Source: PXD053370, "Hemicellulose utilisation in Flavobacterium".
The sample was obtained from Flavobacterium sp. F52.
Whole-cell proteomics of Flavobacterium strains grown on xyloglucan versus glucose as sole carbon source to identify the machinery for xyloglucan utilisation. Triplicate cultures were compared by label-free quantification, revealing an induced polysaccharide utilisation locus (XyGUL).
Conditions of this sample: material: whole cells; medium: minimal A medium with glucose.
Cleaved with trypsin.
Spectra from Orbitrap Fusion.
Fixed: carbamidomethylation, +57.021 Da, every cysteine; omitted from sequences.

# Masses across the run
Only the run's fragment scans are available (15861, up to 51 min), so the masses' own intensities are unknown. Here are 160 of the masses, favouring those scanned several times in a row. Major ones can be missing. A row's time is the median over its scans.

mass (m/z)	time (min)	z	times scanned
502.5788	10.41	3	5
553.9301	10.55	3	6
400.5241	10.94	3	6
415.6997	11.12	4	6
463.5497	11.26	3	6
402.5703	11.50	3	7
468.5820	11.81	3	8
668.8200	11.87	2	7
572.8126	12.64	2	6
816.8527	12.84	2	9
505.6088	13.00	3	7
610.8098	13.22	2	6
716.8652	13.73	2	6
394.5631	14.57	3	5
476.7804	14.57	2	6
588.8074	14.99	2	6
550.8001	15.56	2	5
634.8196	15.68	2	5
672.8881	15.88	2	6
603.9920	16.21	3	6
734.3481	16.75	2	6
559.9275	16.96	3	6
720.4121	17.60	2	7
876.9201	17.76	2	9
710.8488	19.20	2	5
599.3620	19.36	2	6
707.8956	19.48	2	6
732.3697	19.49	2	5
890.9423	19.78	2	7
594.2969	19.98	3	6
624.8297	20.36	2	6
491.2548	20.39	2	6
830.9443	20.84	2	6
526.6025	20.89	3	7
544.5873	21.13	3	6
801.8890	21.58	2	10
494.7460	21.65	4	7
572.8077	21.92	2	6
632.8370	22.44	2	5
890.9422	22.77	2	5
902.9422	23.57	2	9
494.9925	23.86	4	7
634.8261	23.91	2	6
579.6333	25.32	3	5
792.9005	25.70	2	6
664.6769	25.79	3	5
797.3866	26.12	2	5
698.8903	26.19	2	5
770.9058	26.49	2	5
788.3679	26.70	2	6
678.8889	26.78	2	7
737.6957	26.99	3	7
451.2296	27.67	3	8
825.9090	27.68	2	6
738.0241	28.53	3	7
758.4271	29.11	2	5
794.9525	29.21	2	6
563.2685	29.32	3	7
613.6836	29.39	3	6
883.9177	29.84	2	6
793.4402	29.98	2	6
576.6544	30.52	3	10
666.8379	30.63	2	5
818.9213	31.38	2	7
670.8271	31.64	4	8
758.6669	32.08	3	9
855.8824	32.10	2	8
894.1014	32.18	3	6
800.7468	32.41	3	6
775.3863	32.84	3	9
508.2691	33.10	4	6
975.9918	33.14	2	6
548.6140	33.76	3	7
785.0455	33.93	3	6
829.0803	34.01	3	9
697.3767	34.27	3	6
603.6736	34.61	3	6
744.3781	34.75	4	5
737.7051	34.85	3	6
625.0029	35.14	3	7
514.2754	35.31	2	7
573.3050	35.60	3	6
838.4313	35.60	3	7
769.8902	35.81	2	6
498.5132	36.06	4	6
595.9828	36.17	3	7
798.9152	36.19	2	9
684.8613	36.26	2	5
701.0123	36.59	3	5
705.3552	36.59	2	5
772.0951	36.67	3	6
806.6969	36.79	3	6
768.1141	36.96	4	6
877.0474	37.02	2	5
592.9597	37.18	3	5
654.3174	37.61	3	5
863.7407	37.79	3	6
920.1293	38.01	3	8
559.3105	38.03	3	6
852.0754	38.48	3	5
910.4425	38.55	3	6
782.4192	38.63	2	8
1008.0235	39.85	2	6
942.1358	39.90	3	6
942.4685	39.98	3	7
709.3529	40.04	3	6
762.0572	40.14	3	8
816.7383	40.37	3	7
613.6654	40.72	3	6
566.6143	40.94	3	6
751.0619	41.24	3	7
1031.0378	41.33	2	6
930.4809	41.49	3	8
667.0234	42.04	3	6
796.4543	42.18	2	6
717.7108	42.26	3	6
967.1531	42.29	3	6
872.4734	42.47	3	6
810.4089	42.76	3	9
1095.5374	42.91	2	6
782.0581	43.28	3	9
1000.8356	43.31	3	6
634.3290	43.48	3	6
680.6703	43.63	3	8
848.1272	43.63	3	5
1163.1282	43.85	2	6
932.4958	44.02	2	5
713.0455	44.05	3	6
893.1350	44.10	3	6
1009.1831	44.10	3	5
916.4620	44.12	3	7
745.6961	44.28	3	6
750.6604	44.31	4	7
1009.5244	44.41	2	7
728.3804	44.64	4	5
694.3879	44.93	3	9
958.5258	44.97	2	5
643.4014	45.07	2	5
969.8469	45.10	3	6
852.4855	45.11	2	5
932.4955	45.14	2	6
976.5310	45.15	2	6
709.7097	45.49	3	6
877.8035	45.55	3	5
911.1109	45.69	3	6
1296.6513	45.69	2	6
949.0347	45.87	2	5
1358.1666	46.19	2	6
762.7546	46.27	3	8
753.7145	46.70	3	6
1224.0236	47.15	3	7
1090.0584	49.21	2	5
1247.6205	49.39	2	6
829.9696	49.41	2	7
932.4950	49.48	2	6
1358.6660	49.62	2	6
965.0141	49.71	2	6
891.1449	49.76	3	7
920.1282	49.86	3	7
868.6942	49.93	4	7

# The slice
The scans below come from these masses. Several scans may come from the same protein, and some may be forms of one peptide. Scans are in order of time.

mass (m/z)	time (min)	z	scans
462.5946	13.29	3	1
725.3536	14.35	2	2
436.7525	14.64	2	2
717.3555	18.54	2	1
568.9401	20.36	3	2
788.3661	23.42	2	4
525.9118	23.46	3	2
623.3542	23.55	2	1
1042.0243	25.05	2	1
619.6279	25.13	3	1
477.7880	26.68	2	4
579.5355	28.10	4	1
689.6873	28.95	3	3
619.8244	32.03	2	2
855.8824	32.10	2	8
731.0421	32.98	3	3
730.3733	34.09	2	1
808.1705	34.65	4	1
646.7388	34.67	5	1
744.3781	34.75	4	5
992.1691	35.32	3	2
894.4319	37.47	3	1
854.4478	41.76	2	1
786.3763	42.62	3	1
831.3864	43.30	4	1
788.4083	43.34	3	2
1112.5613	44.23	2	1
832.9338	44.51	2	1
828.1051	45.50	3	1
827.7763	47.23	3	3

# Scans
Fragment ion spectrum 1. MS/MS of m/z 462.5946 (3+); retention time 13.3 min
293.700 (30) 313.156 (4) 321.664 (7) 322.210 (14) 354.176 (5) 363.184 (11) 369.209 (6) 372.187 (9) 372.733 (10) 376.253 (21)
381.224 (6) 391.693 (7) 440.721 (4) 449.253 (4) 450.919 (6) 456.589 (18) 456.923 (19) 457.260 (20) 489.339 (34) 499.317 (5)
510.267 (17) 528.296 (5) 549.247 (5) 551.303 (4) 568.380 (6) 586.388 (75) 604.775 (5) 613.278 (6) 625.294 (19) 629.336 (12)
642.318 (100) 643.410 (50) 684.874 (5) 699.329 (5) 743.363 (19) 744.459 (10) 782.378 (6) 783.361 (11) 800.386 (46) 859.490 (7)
What each peak is: y3 at 376.253, y4 at 489.339, y5 at 586.388, y5(2+) at 293.700, y6 at 643.410, y6(2+) at 322.210, y7 at 744.459, y7(2+) at 372.733, y8 at 859.490, y10(2+) at 551.303, b5 at 642.318, b5(2+) at 321.664, b6 at 743.363, b6(2+) at 372.187, b7 at 800.386, y5-H2O at 568.380, b3-NH3 at 381.224, b4-NH3 at 510.267, b5-NH3 at 625.294, b6-H2O(2+) at 363.184, b7-H2O at 782.378, b7-NH3 at 783.361, b7-H2O(2+) at 391.693, precursor-H2O(3+) at 456.589, precursor-NH3(3+) at 456.923, int(TGPL) at 369.209, precursor-NH3(3+) 13C at 457.260
Peptide: QRIEDTGPLTKK
Confidence: high, 99%
Also possible: none close

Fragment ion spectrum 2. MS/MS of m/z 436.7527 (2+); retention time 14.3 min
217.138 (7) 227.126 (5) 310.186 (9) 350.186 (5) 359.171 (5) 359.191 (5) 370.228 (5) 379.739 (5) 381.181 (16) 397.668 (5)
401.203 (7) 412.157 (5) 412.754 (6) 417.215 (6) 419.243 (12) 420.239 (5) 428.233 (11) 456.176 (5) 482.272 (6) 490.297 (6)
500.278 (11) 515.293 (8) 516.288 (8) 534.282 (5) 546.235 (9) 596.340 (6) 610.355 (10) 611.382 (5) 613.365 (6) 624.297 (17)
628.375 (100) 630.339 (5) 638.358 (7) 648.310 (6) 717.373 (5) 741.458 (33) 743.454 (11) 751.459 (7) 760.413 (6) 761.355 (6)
What each peak is: y3 at 359.191, y4 at 515.293, y5 at 628.375, y6 at 741.458, a2 at 217.138, int(IRPD) at 482.272
Peptide: MIIRPDK
Confidence: high, 99%
Also possible: none close
Protein: NADH:ubiquinone reductase (non-electrogenic) (SAMN02927916_2024, A0ABY0LNC9, Flavobacterium anhuiense)

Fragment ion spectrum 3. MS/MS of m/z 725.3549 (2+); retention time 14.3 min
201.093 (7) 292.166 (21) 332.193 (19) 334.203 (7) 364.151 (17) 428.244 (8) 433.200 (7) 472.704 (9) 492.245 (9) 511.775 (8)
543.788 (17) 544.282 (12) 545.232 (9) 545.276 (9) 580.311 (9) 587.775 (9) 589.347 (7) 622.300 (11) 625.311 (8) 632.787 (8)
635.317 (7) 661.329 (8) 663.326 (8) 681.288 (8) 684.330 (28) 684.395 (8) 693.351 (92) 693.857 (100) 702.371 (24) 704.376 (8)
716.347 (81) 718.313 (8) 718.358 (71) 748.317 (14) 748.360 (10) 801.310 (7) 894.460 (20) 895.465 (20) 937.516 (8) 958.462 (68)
What each peak is: y3 at 332.193, y7 at 748.317, y9 at 958.462, y10(2+) at 543.788, y11(2+) at 625.311, b3 at 364.151, b4 at 492.245, b6 at 702.371, y7-CH4SO at 684.330, y9-CH4SO at 894.460, precursor-CH4SO(2+) at 693.351, precursor-H2O(2+) at 716.347, precursor-CH4SO(2+) 13C at 693.857, y9-CH4SO 13C at 895.465
Peptide: EAYKPLPM(+15.99)GDGQK
Confidence: fairly high, 90%
Also possible: none close
Protein: Outer membrane protein assembly factor BamA (bamA_2, A0AAC9CYD7, Flavobacterium anhuiense)

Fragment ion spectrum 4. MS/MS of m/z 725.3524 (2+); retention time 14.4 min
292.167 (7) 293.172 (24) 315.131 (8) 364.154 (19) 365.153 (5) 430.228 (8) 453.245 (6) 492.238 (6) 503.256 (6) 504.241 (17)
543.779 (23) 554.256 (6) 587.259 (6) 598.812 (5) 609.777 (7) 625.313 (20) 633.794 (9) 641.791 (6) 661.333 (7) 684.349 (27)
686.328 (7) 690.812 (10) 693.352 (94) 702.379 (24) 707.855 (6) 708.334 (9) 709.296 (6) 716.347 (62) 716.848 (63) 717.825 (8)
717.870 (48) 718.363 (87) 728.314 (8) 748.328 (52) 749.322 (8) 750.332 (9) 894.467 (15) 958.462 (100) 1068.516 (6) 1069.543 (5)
The same precursor as scan 3 and at about the same time. Shared peaks include scan 3's b3, b4, b6, y7, y9, y10(2+) and y11(2+).
What each peak is: y5 at 504.241, y7 at 748.328, y9 at 958.462, y10(2+) at 543.779, y11(2+) at 625.313, b3 at 364.154, b4 at 492.238, b6 at 702.379, y9-CH4SO at 894.467, y10-NH3 at 1069.543, precursor-CH4SO(2+) at 693.352, precursor-H2O(2+) at 716.347, precursor-NH3(2+) at 716.848, int(YK) at 292.167
Peptide: EAYKPLPM(+15.99)GDGQK
Confidence: fairly high, 90%
Also possible: none close
Protein: Outer membrane protein assembly factor BamA (bamA_2, A0AAC9CYD7, Flavobacterium anhuiense)

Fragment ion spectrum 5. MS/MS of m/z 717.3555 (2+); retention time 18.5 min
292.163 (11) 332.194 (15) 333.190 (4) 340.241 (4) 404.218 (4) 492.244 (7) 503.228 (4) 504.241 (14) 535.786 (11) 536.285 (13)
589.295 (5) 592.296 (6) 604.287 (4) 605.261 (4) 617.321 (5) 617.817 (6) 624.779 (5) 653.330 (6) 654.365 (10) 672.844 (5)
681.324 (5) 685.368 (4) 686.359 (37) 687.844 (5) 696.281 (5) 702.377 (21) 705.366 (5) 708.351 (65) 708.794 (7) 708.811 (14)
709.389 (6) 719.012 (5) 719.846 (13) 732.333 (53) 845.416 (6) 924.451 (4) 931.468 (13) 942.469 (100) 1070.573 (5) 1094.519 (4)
Relative to scan 4, this peptide measures about 15.99 Da lighter. Shared peaks include scan 4's b4, b6 and y5. Moved by the same mass, divided by the ion's charge: that scan's y7 to 732.333, y9 to 942.469, y10(2+) to 535.786, y11(2+) to 617.321.
What each peak is: y3 at 332.194, y5 at 504.241, y7 at 732.333, y8 at 845.416, y9 at 942.469, y10 at 1070.573, y10(2+) at 535.786, y11(2+) at 617.321, b4 at 492.244, b5 at 589.295, b6 at 702.377, y9-H2O at 924.451, precursor-H2O(2+) at 708.351, int(YK) at 292.163, y10(2+) 13C at 536.285
Peptide: EAYKPLPMGDGQK
Confidence: high, 99%
Also possible: none close
Protein: Outer membrane protein assembly factor BamA (bamA_2, A0AAC9CYD7, Flavobacterium anhuiense)

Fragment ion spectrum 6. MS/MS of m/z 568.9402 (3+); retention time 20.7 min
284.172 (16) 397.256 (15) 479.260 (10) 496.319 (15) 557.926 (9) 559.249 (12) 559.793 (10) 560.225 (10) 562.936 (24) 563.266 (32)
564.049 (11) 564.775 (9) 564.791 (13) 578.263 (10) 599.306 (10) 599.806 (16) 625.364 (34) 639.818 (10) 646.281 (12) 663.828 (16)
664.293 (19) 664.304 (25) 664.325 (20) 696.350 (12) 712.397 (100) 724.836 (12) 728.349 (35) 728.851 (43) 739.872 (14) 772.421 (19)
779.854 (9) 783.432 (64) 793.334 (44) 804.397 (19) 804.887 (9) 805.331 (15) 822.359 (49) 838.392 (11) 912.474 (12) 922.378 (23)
What each peak is: y2 at 284.172, y3 at 397.256, y4 at 496.319, y5 at 625.364, y6 at 712.397, y7 at 783.432, y8 at 912.474, y10(2+) at 564.775, b6 at 664.293, b7 at 793.334, b8 at 922.378, b14(2+) at 779.854, b5-H2O at 559.249, b6-H2O at 646.281, precursor-H2O(3+) at 562.936, precursor-NH3(3+) at 563.266, int(EVIH) at 479.260
Peptide: KEGFN(+0.98)SEEASEVIHK
Confidence: fairly high, 95%
Also possible: none close
Protein: Biopolymer transport protein ExbB (exbB, A0AAC9D1Y8, Flavobacterium anhuiense)

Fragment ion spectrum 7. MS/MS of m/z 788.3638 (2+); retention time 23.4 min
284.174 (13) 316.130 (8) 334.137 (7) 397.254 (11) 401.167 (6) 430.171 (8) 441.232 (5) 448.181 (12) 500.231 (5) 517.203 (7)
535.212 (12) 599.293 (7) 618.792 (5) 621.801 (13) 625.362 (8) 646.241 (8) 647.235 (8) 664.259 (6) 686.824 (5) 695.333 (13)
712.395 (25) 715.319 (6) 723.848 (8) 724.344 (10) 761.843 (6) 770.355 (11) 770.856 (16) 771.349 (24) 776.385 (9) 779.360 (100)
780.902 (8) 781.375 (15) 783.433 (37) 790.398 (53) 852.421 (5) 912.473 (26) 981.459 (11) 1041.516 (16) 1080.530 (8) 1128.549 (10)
Relative to scan 6, this peptide measures about 129.09 Da lighter. Recurring here: that scan's y2, y3, y5, y6, y7 and y8. Shifted by that mass, divided by the ion's charge: scan 6's b6 to 535.212 (b5 here), b7 to 664.259 (b6 here), b14(2+) to 715.319 (b13(2+) here).
What each peak is: y2 at 284.174, y3 at 397.254, y5 at 625.362, y6 at 712.395, y7 at 783.433, y8 at 912.473, y9 at 1041.516, y10 at 1128.549, y11(2+) at 621.801, y12(2+) at 695.333, y13(2+) at 723.848, b3 at 334.137, b4 at 448.181, b5 at 535.212, b6 at 664.259, b13(2+) at 715.319, y12-NH3(2+) at 686.824, b3-H2O at 316.130, b4-H2O at 430.171, b5-H2O at 517.203, b6-H2O at 646.241, b6-NH3 at 647.235, precursor-H2O(2+) at 779.360, y13(2+) 13C at 724.344
Peptide: EGFNSEEASEVIHK
Confidence: high, 99%
Also possible: none close
Protein: Biopolymer transport protein ExbB (exbB, A0AAC9D1Y8, Flavobacterium anhuiense)

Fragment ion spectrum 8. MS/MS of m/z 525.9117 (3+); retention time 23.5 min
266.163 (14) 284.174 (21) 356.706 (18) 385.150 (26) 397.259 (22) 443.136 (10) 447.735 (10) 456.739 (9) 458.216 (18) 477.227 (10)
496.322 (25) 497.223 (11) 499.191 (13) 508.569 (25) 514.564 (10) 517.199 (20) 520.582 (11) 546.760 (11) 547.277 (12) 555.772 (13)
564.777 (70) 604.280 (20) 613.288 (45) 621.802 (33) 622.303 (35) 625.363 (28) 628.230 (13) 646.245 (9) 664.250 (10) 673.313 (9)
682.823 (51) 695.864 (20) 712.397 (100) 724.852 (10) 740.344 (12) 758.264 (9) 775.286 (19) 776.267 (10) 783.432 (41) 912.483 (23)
The same neutral mass as scan 7, at another charge and at about the same time. The peaks in common include that scan's b6, y2, y3, y5, y6, y7, y8 and y11(2+).
What each peak is: y2 at 284.174, y3 at 397.259, y4 at 496.322, y5 at 625.363, y6 at 712.397, y6(2+) at 356.706, y7 at 783.432, y8 at 912.483, y8(2+) at 456.739, y10(2+) at 564.777, y11(2+) at 621.802, b6 at 664.250, y8-H2O(2+) at 447.735, y10-H2O(2+) at 555.772, y11-NH3(2+) at 613.288, b5-H2O at 517.199, b6-H2O at 646.245, b7-H2O at 775.286, b7-NH3 at 776.267, y11(2+) 13C at 622.303
Peptide: EGFNSEEASEVIHK
Confidence: high, 99%
Also possible: none close
Protein: Biopolymer transport protein ExbB (exbB, A0AAC9D1Y8, Flavobacterium anhuiense)

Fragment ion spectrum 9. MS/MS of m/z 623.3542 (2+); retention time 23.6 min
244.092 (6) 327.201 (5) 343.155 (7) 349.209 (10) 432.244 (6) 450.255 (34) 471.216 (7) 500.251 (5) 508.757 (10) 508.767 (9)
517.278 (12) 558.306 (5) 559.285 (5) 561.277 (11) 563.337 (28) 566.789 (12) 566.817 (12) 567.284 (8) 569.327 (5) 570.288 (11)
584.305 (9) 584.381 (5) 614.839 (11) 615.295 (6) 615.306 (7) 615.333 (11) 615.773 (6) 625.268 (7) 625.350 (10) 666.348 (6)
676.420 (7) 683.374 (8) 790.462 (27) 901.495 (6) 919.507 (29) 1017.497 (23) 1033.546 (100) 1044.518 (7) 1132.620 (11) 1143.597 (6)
What each peak is: y3 at 349.209, y4 at 450.255, y5 at 563.337, y6 at 676.420, y7 at 790.462, y8 at 919.507, y9 at 1033.546, y9(2+) at 517.278, y10 at 1132.620, y10(2+) at 566.817, b3 at 327.201, b5 at 570.288, b6 at 683.374, y4-H2O at 432.244, y8-H2O at 901.495, y9-NH3(2+) at 508.767, y10-NH3(2+) at 558.306, b6-NH3 at 666.348, precursor-NH3(2+) at 614.839, int(NE) at 244.092, int(NENL) at 471.216
Peptide: IVNENLITTTK
Confidence: high, 98%
Also possible: none close
Protein: Outer membrane protein assembly factor BamA (bamA_2, A0AAC9CYD7, Flavobacterium anhuiense)

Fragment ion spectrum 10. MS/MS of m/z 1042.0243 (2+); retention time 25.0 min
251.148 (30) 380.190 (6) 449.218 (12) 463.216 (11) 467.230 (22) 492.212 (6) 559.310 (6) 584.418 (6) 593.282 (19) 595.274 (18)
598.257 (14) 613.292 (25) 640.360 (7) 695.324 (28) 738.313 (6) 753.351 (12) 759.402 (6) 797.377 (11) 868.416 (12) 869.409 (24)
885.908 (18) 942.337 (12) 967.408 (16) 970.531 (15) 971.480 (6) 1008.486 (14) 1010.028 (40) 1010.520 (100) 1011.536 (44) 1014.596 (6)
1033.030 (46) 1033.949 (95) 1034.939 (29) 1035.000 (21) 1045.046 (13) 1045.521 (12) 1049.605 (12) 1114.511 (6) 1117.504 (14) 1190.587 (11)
What each peak is: y8 at 759.402, b2 at 251.148, b3 at 380.190, b4 at 467.230, b6 at 595.274, b8 at 797.377, b9 at 868.416, b11 at 1114.511, b4-H2O at 449.218, precursor-CH4SO(2+) at 1010.028, precursor-H2O(2+) at 1033.030
Peptide: HLESAGTTAVM(+15.99)PLGSPIGSNK
Confidence: fairly high, 90%
Also possible: none close

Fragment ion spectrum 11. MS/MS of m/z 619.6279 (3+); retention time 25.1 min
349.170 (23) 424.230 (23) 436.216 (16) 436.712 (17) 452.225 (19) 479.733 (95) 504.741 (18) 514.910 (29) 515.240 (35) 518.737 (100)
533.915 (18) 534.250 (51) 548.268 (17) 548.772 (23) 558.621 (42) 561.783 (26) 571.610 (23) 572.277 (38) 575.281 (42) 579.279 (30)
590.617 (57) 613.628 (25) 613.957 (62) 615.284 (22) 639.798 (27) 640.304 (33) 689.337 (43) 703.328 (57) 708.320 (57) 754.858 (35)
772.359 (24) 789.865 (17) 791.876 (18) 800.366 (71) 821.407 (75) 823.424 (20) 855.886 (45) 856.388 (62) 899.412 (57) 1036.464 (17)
What each peak is: y3 at 349.170, y5 at 579.279, y6 at 708.320, y7 at 821.407, y8(2+) at 479.733, y9(2+) at 548.268, y11(2+) at 703.328, y13(2+) at 800.366, y13(3+) at 533.915, y14(3+) at 571.610, y15(3+) at 590.617, b5 at 452.225, b6 at 615.284, b8 at 899.412, b9 at 1036.464, b9(2+) at 518.737, b10(2+) at 575.281, b11(2+) at 639.798, b12(2+) at 689.337, b13(2+) at 754.858, b15(2+) at 855.886, a5 at 424.230, precursor-H2O(3+) at 613.628, precursor-NH3(3+) at 613.957, y9(2+) 13C at 548.772, b11(2+) 13C at 640.304, b15(2+) 13C at 856.388
Peptide: SGLGHYFHHIEVMSDK
Confidence: high, 99%
Also possible: none close
Protein: Hydrolase of the HAD superfamily (SAMN02927916_1025, A0ABY0LCF0, Flavobacterium anhuiense)

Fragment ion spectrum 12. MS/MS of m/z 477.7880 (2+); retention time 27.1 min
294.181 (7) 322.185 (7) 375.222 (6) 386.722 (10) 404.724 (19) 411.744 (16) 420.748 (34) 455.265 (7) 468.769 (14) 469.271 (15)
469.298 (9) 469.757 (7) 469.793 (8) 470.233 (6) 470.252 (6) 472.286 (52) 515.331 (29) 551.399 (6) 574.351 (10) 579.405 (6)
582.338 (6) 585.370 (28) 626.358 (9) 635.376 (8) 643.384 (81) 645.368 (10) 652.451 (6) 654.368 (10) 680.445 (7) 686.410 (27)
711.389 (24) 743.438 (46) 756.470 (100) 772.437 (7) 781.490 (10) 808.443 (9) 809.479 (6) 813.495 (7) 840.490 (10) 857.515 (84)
What each peak is: y4 at 515.331, y5 at 643.384, y6 at 756.470, y7 at 857.515, y5-NH3 at 626.358, y7-NH3 at 840.490, y7-NH3(2+) at 420.748, b3-H2O at 294.181, precursor-NH3(2+) at 469.271
Peptide: PTIQQLVR
Confidence: high, 99%
Also possible: none close
Protein: Small ribosomal subunit protein uS12 (rpsL, A0A1G5J6K5, Flavobacterium anhuiense)

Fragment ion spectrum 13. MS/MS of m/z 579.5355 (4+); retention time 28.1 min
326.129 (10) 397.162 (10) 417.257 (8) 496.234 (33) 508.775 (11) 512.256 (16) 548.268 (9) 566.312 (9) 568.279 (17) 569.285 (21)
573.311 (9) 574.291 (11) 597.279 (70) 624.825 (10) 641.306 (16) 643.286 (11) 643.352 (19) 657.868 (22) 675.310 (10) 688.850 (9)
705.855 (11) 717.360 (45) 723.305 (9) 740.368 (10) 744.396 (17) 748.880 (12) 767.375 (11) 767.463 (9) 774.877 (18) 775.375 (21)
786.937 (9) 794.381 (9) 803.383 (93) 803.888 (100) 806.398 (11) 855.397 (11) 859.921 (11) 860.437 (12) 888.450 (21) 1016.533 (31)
What each peak is: y9(2+) at 568.279, y10(2+) at 624.825, y12(2+) at 688.850, y13(2+) at 717.360, y14(2+) at 774.877, y15(2+) at 803.383, y16(2+) at 859.921, b3 at 326.129, b4 at 397.162, b5 at 496.234, b6 at 597.279, b8 at 767.375, y15-H2O(2+) at 794.381, a6 at 569.285, y14(2+) 13C at 775.375, y15(2+) 13C at 803.888
Peptide: MHGAVTLGDGGALHDVTNMYKK
Confidence: fairly high, 90%
Also possible: none close

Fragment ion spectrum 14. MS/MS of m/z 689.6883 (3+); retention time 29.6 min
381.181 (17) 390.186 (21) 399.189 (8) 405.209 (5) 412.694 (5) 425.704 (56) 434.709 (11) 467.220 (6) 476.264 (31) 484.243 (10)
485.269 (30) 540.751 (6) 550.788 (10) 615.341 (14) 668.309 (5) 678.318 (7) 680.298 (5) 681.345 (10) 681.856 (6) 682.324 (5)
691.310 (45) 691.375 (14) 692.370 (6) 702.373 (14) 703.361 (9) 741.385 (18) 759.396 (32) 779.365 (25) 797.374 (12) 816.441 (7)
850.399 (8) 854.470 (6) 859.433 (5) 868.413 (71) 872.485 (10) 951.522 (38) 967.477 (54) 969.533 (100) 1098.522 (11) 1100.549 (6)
Relative to scan 10, the neutral mass is about 15.99 Da lighter. The peaks in common include that scan's b4, b8, b9 and y8. Moved by the same mass: scan 10's b11 to 1098.522.
What each peak is: y4 at 405.209, y6 at 615.341, y7 at 702.373, y8 at 759.396, y9 at 872.485, y10 at 969.533, y10(2+) at 485.269, y11(2+) at 550.788, b4 at 467.220, b8 at 797.374, b8(2+) at 399.189, b9 at 868.413, b9(2+) at 434.709, b10 at 967.477, b10(2+) at 484.243, b11 at 1098.522, y8-H2O at 741.385, y9-H2O at 854.470, y10-H2O at 951.522, y10-H2O(2+) at 476.264, b7-H2O at 678.318, b8-H2O at 779.365, b8-H2O(2+) at 390.186, b9-H2O at 850.399, b9-H2O(2+) at 425.704
Peptide: HLESAGTTAVMPLGSPIGSNK
Confidence: high, 99%
Also possible: none close

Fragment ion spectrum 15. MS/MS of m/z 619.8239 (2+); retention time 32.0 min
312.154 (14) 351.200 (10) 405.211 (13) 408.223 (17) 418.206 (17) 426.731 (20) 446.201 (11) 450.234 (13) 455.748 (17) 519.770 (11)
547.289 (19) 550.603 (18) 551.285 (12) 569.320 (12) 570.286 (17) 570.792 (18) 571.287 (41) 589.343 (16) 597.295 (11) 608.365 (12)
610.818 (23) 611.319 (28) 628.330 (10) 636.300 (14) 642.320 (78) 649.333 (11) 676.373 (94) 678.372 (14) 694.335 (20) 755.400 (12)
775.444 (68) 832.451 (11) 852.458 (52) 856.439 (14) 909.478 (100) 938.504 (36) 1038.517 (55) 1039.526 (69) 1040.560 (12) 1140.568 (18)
What each peak is: y3 at 408.223, y4 at 571.287, y5 at 642.320, y6 at 755.400, y7 at 852.458, y7(2+) at 426.731, y8 at 909.478, y9 at 1038.517, y9(2+) at 519.770, y10(2+) at 570.286, b3-H2O at 312.154, precursor-H2O(2+) at 610.818, y10(2+) 13C at 570.792, precursor-H2O(2+) 13C at 611.319, y9 13C at 1039.526
Peptide: VTEGPIAYFNK
Confidence: high, 99%
Also possible: none close
Protein: Outer membrane protein assembly factor BamA (bamA_2, A0AAC9CYD7, Flavobacterium anhuiense)
Probably mixed in: AGATYVSPFLGR, 2+, precursor 619.83. Ions: y5 at 589.343, y6 at 676.373, y7 at 775.444, y8 at 938.504

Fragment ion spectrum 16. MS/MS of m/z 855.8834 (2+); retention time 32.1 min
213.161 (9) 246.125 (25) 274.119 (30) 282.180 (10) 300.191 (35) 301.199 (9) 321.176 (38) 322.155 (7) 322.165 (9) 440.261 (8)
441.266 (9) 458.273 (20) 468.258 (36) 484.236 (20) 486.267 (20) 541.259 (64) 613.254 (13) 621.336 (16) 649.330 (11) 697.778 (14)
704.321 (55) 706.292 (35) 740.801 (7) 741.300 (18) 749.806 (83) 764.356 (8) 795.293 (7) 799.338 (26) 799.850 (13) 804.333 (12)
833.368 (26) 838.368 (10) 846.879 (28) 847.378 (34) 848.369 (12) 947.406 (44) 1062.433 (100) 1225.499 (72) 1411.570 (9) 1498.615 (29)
What each peak is: y3 at 321.176, y4 at 484.236, y5 at 541.259, y6 at 704.321, y7 at 833.368, y8 at 947.406, y9 at 1062.433, y10 at 1225.499, y10(2+) at 613.254, y11 at 1411.570, y11(2+) at 706.292, y12 at 1498.615, y12(2+) at 749.806, y13(2+) at 799.338, b2 at 213.161, b3 at 300.191, b4 at 486.267, b5 at 649.330, b6 at 764.356, y11-NH3(2+) at 697.778, y12-H2O(2+) at 740.801, y12-NH3(2+) at 741.300, b3-H2O at 282.180, b4-H2O at 468.258, a4 at 458.273, a5 at 621.336, precursor-H2O(2+) at 846.879, precursor-NH3(2+) at 847.378, int(SW-CO) at 246.125, int(SW) at 274.119
Peptide: LVSWYDNEYGYSSK
Confidence: fairly high, 85%
Also possible: IVSWYDNEYGYSSK (very low, 15%)
Leucine and isoleucine cannot be told apart here.
Protein: Glyceraldehyde-3-phosphate dehydrogenase (gapA, A0A1G5HCQ8, Flavobacterium anhuiense)

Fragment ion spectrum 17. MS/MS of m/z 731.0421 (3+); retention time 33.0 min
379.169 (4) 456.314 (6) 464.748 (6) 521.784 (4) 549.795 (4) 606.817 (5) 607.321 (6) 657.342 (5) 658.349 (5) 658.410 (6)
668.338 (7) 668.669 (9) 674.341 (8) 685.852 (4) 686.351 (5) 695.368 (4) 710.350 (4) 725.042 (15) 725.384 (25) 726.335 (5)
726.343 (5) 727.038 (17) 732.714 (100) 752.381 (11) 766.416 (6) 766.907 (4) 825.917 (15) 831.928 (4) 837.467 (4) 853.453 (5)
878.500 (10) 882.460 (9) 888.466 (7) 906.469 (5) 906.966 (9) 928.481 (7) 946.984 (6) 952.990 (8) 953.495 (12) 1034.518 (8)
What each peak is: y14(2+) at 752.381, y15(2+) at 825.917, y16(2+) at 882.460, y17(2+) at 946.984, y18(3+) at 674.341, y13-NH3(2+) at 686.351, precursor-H2O(3+) at 725.042, precursor-NH3(3+) at 725.384
Peptide: VAQELFDGKLNSESDVLQAK
Confidence: low, 60%
Also possible: none close
Protein: RND family efflux transporter MFP subunit (NU08_4312, A0A444VT36, Flavobacterium anhuiense), if the peptide is right

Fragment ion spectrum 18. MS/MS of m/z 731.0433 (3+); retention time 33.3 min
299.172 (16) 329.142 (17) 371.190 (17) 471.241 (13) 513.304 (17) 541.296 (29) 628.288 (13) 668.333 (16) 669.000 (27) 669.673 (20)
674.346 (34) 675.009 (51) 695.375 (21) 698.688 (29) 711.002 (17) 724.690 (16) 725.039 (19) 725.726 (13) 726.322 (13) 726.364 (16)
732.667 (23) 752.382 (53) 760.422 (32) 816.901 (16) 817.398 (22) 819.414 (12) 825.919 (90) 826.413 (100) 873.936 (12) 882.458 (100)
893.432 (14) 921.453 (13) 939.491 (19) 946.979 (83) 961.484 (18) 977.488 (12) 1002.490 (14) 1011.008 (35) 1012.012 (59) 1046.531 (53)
What each peak is: y7 at 760.422, y14(2+) at 752.382, y15(2+) at 825.919, y16(2+) at 882.458, y17(2+) at 946.979, y18(2+) at 1011.008, y18(3+) at 674.346, y19(2+) at 1046.531, b3 at 299.172, b5 at 541.296, b15(2+) at 817.398, y16-NH3(2+) at 873.936, y18-NH3(2+) at 1002.490, a5 at 513.304, precursor-H2O(3+) at 725.039, int(AQE) at 329.142, int(QEL) at 371.190
Peptide: VAQELFDGKLNSESDVLQAK
Confidence: fairly high, 90%
Also possible: none close
Protein: RND family efflux transporter MFP subunit (NU08_4312, A0A444VT36, Flavobacterium anhuiense)

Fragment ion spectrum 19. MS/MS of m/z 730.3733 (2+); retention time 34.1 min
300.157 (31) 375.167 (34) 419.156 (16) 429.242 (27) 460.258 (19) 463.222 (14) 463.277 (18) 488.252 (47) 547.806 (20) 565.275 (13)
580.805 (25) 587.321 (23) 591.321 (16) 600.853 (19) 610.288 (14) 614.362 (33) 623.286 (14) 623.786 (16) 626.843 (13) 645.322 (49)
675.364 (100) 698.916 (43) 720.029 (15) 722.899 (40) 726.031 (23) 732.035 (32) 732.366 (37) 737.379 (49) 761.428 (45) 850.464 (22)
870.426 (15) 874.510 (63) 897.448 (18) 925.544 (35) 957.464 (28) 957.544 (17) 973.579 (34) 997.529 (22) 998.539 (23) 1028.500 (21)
What each peak is: y6 at 737.379, y7 at 850.464, y8 at 997.529, y9(2+) at 580.805, y10(2+) at 645.322, b3 at 300.157, b4 at 463.222, b5 at 610.288, y8 13C at 998.539
Peptide: AVEYFIKDAFEK
Confidence: fairly high, 90%
Also possible: none close
Protein: Adenylosuccinate lyase (purB, A0A1G5I344, Flavobacterium anhuiense)
Probably mixed in: M(+15.99)INIVLFGKPGAGK, 2+, precursor 730.92. Ions: b3 at 375.167, y5 at 429.242, b4 at 488.252, b5 at 587.321, y7 at 614.362, y8 at 761.428, y9 at 874.510, y10 at 973.579

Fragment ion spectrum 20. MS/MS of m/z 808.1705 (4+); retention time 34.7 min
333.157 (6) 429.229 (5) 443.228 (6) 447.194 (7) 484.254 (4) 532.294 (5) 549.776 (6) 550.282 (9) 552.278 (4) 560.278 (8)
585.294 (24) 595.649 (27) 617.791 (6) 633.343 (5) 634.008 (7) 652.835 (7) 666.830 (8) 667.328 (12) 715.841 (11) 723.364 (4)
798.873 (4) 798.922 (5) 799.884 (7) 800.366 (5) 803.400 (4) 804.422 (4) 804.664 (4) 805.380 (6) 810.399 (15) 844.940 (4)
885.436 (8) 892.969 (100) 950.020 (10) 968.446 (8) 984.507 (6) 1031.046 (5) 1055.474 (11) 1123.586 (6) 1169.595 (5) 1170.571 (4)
What each peak is: y16(2+) at 892.969, y16(3+) at 595.649, y17(3+) at 633.343, y18(2+) at 1031.046, y20(2+) at 1123.586, b8 at 885.436, b8(2+) at 443.228, b9 at 984.507, b10(2+) at 549.776, b11 at 1169.595, b11(2+) at 585.294, b12(2+) at 666.830, b13(2+) at 723.364, y9-NH3(2+) at 532.294, b12(2+) 13C at 667.328
Peptide: VRLTN(+0.98)GNEVNAYIPGEGHNLQEHSIVLVR
Confidence: low, 45%
Also possible: VRLTNGN(+0.98)EVNAYIPGEGHNLQEHSIVLVR (very low, 5%)
Positional isomers that this scan does not fully resolve.
Protein: Small ribosomal subunit protein uS12 (rpsL, A0A1G5J6K5, Flavobacterium anhuiense), if the peptide is right

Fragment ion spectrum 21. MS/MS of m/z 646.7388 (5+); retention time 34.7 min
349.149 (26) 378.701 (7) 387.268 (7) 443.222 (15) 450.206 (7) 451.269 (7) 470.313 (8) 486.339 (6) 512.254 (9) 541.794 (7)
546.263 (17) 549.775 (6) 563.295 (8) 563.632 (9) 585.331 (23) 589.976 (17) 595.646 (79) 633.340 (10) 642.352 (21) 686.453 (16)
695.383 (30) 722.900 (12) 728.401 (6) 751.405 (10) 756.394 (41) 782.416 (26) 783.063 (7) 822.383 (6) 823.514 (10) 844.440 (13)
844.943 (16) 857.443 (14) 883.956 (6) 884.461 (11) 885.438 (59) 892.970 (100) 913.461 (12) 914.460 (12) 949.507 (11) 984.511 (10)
What each peak is: y3 at 387.268, y4 at 486.339, y6 at 686.453, y7 at 823.514, y12(2+) at 722.900, y13(2+) at 751.405, y15(2+) at 844.440, y15(3+) at 563.295, y16(2+) at 892.970, y16(3+) at 595.646, y17(2+) at 949.507, y17(3+) at 633.340, y21(3+) at 782.416, b4 at 470.313, b5 at 585.331, b6 at 642.352, b7 at 756.394, b7(2+) at 378.701, b8 at 885.438, b8(2+) at 443.222, b9 at 984.511, b10(2+) at 549.775, y16-H2O(2+) at 883.956, y16-NH3(2+) at 884.461, a7 at 728.401, a8 at 857.443, int(NAY) at 349.149, y15(3+) 13C at 563.632, y15(2+) 13C at 844.943
Peptide: VRLTN(+0.98)GNEVNAYIPGEGHNLQEHSIVLVR
Confidence: fairly high, 95%
Also possible: none close
Protein: Small ribosomal subunit protein uS12 (rpsL, A0A1G5J6K5, Flavobacterium anhuiense)

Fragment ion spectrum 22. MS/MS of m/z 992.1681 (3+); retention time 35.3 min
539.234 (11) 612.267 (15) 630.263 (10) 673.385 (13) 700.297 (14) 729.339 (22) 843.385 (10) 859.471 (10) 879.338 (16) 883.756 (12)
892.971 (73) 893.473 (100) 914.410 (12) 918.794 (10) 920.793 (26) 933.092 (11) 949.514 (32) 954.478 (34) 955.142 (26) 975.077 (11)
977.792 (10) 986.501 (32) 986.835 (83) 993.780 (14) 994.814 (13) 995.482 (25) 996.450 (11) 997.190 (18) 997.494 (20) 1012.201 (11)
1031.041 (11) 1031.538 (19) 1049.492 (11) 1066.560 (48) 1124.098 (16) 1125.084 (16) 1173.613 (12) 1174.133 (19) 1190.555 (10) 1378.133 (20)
What each peak is: y16(2+) at 892.971, y17(2+) at 949.514, y18(2+) at 1031.041, y19(2+) at 1066.560, y25(3+) at 920.793, y26(3+) at 954.478, b6 at 630.263, b7 at 729.339, b8 at 843.385, b9 at 914.410, b11 at 1190.555, b6-H2O at 612.267, precursor-NH3(3+) at 986.501, y16(2+) 13C at 893.473, precursor-NH3(3+) 13C at 986.835, y18(2+) 13C at 1031.538
Peptide: LTN(+0.98)GNEVNAYIPGEGHNLQEHSIVLVR
Confidence: very low, 35%
Also possible: LTNGNEVN(+0.98)AYIPGEGHNLQEHSIVLVR (very low, 10%); LTNGN(+0.98)EVNAYIPGEGHNLQEHSIVLVR (very low, 10%)
Positional isomers that this scan does not fully resolve.
Protein: Small ribosomal subunit protein uS12 (rpsL, A0A1G5J6K5, Flavobacterium anhuiense), if the peptide is right

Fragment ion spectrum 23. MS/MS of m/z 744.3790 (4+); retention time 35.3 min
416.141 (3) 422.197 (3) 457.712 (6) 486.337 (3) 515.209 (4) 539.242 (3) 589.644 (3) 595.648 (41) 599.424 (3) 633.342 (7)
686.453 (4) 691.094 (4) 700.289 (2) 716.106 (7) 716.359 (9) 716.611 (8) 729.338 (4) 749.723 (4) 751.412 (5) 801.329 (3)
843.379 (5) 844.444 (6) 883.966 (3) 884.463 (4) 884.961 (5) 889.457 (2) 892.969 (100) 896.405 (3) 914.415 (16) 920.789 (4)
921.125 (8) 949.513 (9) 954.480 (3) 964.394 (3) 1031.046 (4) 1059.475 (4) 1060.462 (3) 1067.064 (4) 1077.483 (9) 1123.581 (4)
Against scan 21, this peptide measures about 255.17 Da lighter. Recurring here: that scan's y4, y6, y13(2+), y15(2+), y16(2+), y16(3+), y17(2+) and y17(3+). Shifted by that mass: that scan's b9 to 729.338 (b7 here).
What each peak is: y4 at 486.337, y5 at 599.424, y6 at 686.453, y13(2+) at 751.412, y15(2+) at 844.444, y16(2+) at 892.969, y16(3+) at 595.648, y17(2+) at 949.513, y17(3+) at 633.342, y18(2+) at 1031.046, y20(2+) at 1123.581, y25(3+) at 920.789, y26(3+) at 954.480, y26(4+) at 716.106, b7 at 729.338, b8 at 843.379, b9 at 914.415, b10 at 1077.483, y16-H2O(2+) at 883.966, y16-NH3(2+) at 884.463, b9-H2O at 896.405, b10-H2O at 1059.475, b10-NH3 at 1060.462, int(N(+0.98)GNE) at 416.141, y26(4+) 13C at 716.359, y26(4+) 13C2 at 716.611, y16-NH3(2+) 13C at 884.961, y25(3+) 13C at 921.125
Peptide: LTN(+0.98)GNEVNAYIPGEGHNLQEHSIVLVR
Confidence: medium, 70%
Also possible: LTNGN(+0.98)EVNAYIPGEGHNLQEHSIVLVR (very low, 15%)
Positional isomers that this scan does not fully resolve.
Protein: Small ribosomal subunit protein uS12 (rpsL, A0A1G5J6K5, Flavobacterium anhuiense), if the peptide is right

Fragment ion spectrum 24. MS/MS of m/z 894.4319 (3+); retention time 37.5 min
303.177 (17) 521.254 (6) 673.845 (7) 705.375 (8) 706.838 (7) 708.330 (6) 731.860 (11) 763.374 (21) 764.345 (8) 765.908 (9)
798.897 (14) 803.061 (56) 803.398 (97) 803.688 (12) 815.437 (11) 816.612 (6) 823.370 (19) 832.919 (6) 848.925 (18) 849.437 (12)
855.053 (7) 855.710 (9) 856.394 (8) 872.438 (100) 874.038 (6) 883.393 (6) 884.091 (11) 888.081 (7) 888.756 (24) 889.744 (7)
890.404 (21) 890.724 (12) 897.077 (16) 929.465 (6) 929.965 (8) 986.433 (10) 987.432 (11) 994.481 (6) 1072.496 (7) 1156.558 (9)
What each peak is: nothing assigned
Peptide: unidentified

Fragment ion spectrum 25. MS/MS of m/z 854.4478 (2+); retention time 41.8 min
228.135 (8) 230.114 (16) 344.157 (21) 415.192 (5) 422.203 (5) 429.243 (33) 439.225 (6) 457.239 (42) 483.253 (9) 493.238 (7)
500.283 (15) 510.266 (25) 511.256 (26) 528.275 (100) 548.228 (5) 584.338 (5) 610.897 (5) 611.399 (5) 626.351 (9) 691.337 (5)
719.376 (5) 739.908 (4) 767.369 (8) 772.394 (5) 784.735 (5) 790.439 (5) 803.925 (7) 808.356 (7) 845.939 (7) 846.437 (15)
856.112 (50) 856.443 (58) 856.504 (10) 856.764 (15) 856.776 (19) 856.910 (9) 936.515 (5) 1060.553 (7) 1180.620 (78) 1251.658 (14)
What each peak is: y8 at 936.515, y10 at 1180.620, y11 at 1251.658, y13(2+) at 739.908, y14(2+) at 803.925, b2 at 230.114, b3 at 344.157, b4 at 457.239, b5 at 528.275, b7 at 772.394, b4-H2O at 439.225, b5-H2O at 510.266, b5-NH3 at 511.256, a4 at 429.243, a5 at 500.283, precursor-NH3(2+) at 845.939, int(NL) at 228.135, precursor-NH3(2+) 13C at 846.437
Peptide: TQNLAPFFSEEALIK
Confidence: fairly high, 90%
Also possible: none close
Protein: Adenylosuccinate lyase (purB, A0A1G5I344, Flavobacterium anhuiense)

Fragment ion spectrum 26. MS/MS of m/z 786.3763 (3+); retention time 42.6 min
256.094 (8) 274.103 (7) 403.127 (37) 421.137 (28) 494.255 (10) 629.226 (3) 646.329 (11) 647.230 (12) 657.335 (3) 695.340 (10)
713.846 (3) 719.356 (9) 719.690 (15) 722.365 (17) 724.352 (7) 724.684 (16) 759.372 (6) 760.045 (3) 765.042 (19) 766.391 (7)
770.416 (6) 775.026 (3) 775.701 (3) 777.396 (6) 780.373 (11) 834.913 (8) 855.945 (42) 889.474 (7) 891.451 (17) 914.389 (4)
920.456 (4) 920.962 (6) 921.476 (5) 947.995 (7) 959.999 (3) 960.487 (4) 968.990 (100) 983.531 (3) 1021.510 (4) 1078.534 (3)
What each peak is: y17(2+) at 968.990, precursor-H2O(3+) at 780.373
Peptide: FSWFIDDVEVHTAQTHAPEK
Confidence: very low, 30%
Also possible: none close

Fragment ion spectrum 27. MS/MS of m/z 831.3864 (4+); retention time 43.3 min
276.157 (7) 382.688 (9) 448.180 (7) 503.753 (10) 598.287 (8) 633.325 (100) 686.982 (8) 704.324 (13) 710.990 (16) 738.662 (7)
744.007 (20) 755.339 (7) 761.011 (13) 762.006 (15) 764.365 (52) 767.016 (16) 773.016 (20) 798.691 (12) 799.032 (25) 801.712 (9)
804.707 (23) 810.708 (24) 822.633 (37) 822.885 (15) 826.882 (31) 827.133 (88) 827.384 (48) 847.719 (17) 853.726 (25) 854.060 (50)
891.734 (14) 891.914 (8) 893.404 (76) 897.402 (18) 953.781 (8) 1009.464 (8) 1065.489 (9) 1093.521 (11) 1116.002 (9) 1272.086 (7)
What each peak is: y2 at 276.157, y5 at 633.325, y6 at 764.365, y6(2+) at 382.688, y7 at 893.404, y8(2+) at 503.753, y9 at 1093.521, b4 at 448.180, b20(3+) at 744.007, b21(3+) at 773.016, b22(3+) at 810.708, b23(3+) at 853.726, b24(3+) at 897.402, b16-NH3(2+) at 891.914, precursor-H2O(4+) at 826.882, precursor-NH3(4+) at 827.133, precursor-NH3(4+) 13C at 827.384, b23(3+) 13C at 854.060
Peptide: EGFNSEEASEVIHKEIEEATSLEMPM(+15.99)LEK
Confidence: fairly high, 90%
Also possible: none close
Protein: Biopolymer transport protein ExbB (exbB, A0AAC9D1Y8, Flavobacterium anhuiense)

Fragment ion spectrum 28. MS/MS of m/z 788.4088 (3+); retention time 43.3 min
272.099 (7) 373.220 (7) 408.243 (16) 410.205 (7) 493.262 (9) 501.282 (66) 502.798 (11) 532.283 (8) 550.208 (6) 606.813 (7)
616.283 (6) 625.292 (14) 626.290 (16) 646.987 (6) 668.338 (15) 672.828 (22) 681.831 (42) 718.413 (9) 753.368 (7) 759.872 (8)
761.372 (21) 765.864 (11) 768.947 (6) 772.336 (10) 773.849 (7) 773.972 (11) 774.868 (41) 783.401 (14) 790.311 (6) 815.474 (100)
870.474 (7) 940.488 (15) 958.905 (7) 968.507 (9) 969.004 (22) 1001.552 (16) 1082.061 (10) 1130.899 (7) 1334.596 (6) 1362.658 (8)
What each peak is: y7 at 815.474, y7(2+) at 408.243, y8 at 1001.552, y8(2+) at 501.282, y18(2+) at 968.507, b14(2+) at 625.292, b15 at 1362.658, b15(2+) at 681.831, b16(2+) at 774.868, b5-H2O at 410.205, b14-H2O(2+) at 616.283, b15-H2O(2+) at 672.828, b16-H2O(2+) at 765.864
Peptide: AGEGIGGPHTGVDTIWPMSIVLR
Confidence: low, 60%
Also possible: none close
Protein: Twin-arginine translocation pathway signal protein (NU08_4191, A0A444VT22, Flavobacterium anhuiense), if the peptide is right

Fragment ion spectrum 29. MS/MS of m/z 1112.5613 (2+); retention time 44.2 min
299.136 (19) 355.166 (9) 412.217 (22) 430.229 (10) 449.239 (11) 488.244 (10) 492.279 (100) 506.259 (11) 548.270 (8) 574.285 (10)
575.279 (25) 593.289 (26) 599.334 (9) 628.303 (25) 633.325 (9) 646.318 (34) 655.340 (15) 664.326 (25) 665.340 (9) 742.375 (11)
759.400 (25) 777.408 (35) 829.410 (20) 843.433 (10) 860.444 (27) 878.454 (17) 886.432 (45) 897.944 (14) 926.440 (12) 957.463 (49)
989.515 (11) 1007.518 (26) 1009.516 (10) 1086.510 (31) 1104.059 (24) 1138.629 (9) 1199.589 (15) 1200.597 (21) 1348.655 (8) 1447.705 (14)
What each peak is: y4 at 492.279, y5 at 655.340, y6 at 742.375, y7 at 829.410, y8 at 886.432, y9 at 957.463, y10 at 1086.510, y11 at 1199.589, y13 at 1447.705, y16(2+) at 897.944, b5 at 430.229, b6 at 593.289, b7 at 664.326, b8 at 777.408, b9 at 878.454, b4-H2O at 299.136, b5-H2O at 412.217, b6-H2O at 575.279, b7-H2O at 646.318, b8-H2O at 759.400, b9-H2O at 860.444, b10-H2O at 1007.518, precursor-NH3(2+) at 1104.059, int(YALT) at 449.239, y11 13C at 1200.597
Peptide: ASASIYALTFLEAGSSYPTFK
Confidence: high, 99%
Also possible: none close
Protein: Outer membrane protein assembly factor BamA (bamA_2, A0AAC9CYD7, Flavobacterium anhuiense)

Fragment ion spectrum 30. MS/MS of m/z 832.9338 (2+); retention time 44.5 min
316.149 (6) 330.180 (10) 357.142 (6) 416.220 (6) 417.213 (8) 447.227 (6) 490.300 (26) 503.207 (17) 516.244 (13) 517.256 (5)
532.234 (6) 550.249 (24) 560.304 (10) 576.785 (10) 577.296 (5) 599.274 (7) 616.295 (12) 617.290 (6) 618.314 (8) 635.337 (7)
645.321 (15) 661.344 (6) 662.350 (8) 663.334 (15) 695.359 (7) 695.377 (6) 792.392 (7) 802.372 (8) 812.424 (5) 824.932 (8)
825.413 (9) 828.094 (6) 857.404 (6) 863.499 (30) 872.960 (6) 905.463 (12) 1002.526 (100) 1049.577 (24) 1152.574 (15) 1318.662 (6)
What each peak is: y4 at 490.300, y7 at 863.499, y8 at 1049.577, b5 at 503.207, b6 at 616.295, b7 at 802.372, b4-H2O at 357.142
Peptide: DSTAQIWPYIPFVK
Confidence: fairly high, 90%
Also possible: none close
Protein: Twin-arginine translocation pathway signal protein (NU08_4191, A0A444VT22, Flavobacterium anhuiense)

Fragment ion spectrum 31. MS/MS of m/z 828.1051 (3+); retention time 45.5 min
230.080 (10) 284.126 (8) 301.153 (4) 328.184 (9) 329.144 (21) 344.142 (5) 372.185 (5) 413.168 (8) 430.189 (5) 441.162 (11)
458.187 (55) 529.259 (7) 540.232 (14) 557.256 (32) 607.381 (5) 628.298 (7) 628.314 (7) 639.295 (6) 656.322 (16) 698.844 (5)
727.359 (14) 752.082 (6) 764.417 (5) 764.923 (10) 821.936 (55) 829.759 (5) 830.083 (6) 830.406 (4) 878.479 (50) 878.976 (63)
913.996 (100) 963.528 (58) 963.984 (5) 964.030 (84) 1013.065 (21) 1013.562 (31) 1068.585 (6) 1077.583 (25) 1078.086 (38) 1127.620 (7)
What each peak is: y5 at 607.381, y13(2+) at 764.417, y14(2+) at 821.936, y15(2+) at 878.479, y16(2+) at 913.996, y17(2+) at 963.528, y18(2+) at 1013.065, y19(2+) at 1077.583, b2 at 230.080, b3 at 329.144, b4 at 458.187, b5 at 557.256, b6 at 656.322, b7 at 727.359, y19-H2O(2+) at 1068.585, b4-NH3 at 441.162, b5-NH3 at 540.232, b6-NH3 at 639.295, a3 at 301.153, a4 at 430.189, a5 at 529.259, int(VEV) at 328.184, int(IN(+0.98)D) at 344.142, y15(2+) 13C at 878.976, y17(2+) 13C at 964.030, y18(2+) 13C at 1013.562, y19(2+) 13C at 1078.086
Peptide: DNVEVVAIN(+0.98)DLLDVDHLAYLLK
Confidence: medium, 80%
Also possible: none close
Protein: Glyceraldehyde-3-phosphate dehydrogenase (gapA, A0A1G5HCQ8, Flavobacterium anhuiense), if the peptide is right

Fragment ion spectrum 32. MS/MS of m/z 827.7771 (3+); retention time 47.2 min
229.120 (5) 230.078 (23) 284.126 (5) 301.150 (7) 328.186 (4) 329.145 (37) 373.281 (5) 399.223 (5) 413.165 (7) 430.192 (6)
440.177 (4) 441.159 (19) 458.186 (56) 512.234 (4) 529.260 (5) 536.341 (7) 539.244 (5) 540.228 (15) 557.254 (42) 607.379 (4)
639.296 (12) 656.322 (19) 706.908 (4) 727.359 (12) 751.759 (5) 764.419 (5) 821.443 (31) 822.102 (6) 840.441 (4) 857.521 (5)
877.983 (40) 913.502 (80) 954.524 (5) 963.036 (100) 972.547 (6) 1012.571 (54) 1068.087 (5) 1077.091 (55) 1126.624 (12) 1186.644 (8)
What each peak is: y3 at 373.281, y4 at 536.341, y5 at 607.379, y7 at 857.521, y8 at 972.547, y10 at 1186.644, y12(2+) at 706.908, y13(2+) at 764.419, y14(2+) at 821.443, y15(2+) at 877.983, y16(2+) at 913.502, y17(2+) at 963.036, y18(2+) at 1012.571, y19(2+) at 1077.091, y20(2+) at 1126.624, b2 at 230.078, b3 at 329.145, b4 at 458.186, b5 at 557.254, b6 at 656.322, b7 at 727.359, b8 at 840.441, y19-H2O(2+) at 1068.087, b4-H2O at 440.177, b4-NH3 at 441.159, b5-H2O at 539.244, b5-NH3 at 540.228, b6-NH3 at 639.296, a3 at 301.150, a4 at 430.192, a5 at 529.260, precursor-NH3(3+) at 822.102, int(VEV) at 328.186, int(EVVA) at 399.223
Peptide: DNVEVVAINDLLDVDHLAYLLK
Confidence: high, 99%
Also possible: none close
Protein: Glyceraldehyde-3-phosphate dehydrogenase (gapA, A0A1G5HCQ8, Flavobacterium anhuiense)

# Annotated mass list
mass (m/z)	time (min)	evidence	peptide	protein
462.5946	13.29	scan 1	QRIEDTGPLTKK	-
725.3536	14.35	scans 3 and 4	EAYKPLPM(+15.99)GDGQK	Outer membrane protein assembly factor BamA (A0AAC9CYD7)
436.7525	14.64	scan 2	MIIRPDK	NADH:ubiquinone reductase (non-electrogenic) (A0ABY0LNC9)
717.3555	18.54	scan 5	EAYKPLPMGDGQK	Outer membrane protein assembly factor BamA (A0AAC9CYD7)
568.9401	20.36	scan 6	KEGFN(+0.98)SEEASEVIHK	exbB
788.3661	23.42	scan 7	EGFNSEEASEVIHK	exbB
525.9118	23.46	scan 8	EGFNSEEASEVIHK	exbB
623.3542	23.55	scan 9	IVNENLITTTK	Outer membrane protein assembly factor BamA (A0AAC9CYD7)
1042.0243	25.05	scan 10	HLESAGTTAVM(+15.99)PLGSPIGSNK	-
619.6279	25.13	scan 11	SGLGHYFHHIEVMSDK	Hydrolase of the HAD superfamily (A0ABY0LCF0)
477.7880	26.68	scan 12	PTIQQLVR	rpsL
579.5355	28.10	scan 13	MHGAVTLGDGGALHDVTNMYKK	-
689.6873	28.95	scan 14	HLESAGTTAVMPLGSPIGSNK	-
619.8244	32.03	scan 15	VTEGPIAYFNK	Outer membrane protein assembly factor BamA (A0AAC9CYD7)
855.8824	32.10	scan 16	LVSWYDNEYGYSSK	gapA
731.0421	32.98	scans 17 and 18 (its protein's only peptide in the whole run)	VAQELFDGKLNSESDVLQAK	RND family efflux transporter MFP subunit (A0A444VT36) (rests on one peptide)
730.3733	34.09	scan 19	AVEYFIKDAFEK	purB
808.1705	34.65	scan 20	VRLTN(+0.98)GNEVNAYIPGEGHNLQEHSIVLVR (only a guess)	rpsL, if the peptide is right
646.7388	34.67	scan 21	VRLTN(+0.98)GNEVNAYIPGEGHNLQEHSIVLVR	rpsL
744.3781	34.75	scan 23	LTN(+0.98)GNEVNAYIPGEGHNLQEHSIVLVR (uncertain)	rpsL, if the peptide is right
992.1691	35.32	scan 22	LTN(+0.98)GNEVNAYIPGEGHNLQEHSIVLVR (only a guess)	rpsL, if the peptide is right
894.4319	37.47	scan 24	not assigned	-
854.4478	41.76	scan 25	TQNLAPFFSEEALIK	purB
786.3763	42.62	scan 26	FSWFIDDVEVHTAQTHAPEK (only a guess)	-
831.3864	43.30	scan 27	EGFNSEEASEVIHKEIEEATSLEMPM(+15.99)LEK	exbB
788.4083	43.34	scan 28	AGEGIGGPHTGVDTIWPMSIVLR (uncertain)	Twin-arginine translocation pathway signal protein (A0A444VT22), if the peptide is right
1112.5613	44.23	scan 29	ASASIYALTFLEAGSSYPTFK	Outer membrane protein assembly factor BamA (A0AAC9CYD7)
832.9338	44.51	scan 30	DSTAQIWPYIPFVK	Twin-arginine translocation pathway signal protein (A0A444VT22)
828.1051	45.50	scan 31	DNVEVVAIN(+0.98)DLLDVDHLAYLLK (uncertain)	gapA, if the peptide is right
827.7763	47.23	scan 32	DNVEVVAINDLLDVDHLAYLLK	gapA

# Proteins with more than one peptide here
- Scans 3, 4, 5, 9, 15 and 29: 4 peptides of Outer membrane protein assembly factor BamA (bamA_2, A0AAC9CYD7, Flavobacterium anhuiense). These scans cover residues 151-161, 377-387, 495-507 and 827-847 of its 902 residues.
- Scans 6, 7, 8 and 27: 3 peptides of Biopolymer transport protein ExbB (exbB, A0AAC9D1Y8, Flavobacterium anhuiense). These scans cover residues 144-173 of its 274 residues.
- Scans 12 and 21: 2 peptides of Small ribosomal subunit protein uS12 (rpsL, A0A1G5J6K5, Flavobacterium anhuiense). These scans cover residues 2-9 and 55-83 of its 127 residues. Scans 20, 22 and 23 may belong here too.
- Scans 16 and 32: 2 peptides of Glyceraldehyde-3-phosphate dehydrogenase (gapA, A0A1G5HCQ8, Flavobacterium anhuiense). These scans cover residues 26-47 and 309-322 of its 334 residues. Scan 31 may belong here too.
- Scans 19 and 25: 2 peptides of Adenylosuccinate lyase (purB, A0A1G5I344, Flavobacterium anhuiense). These scans cover residues 21-35 and 95-106 of its 448 residues.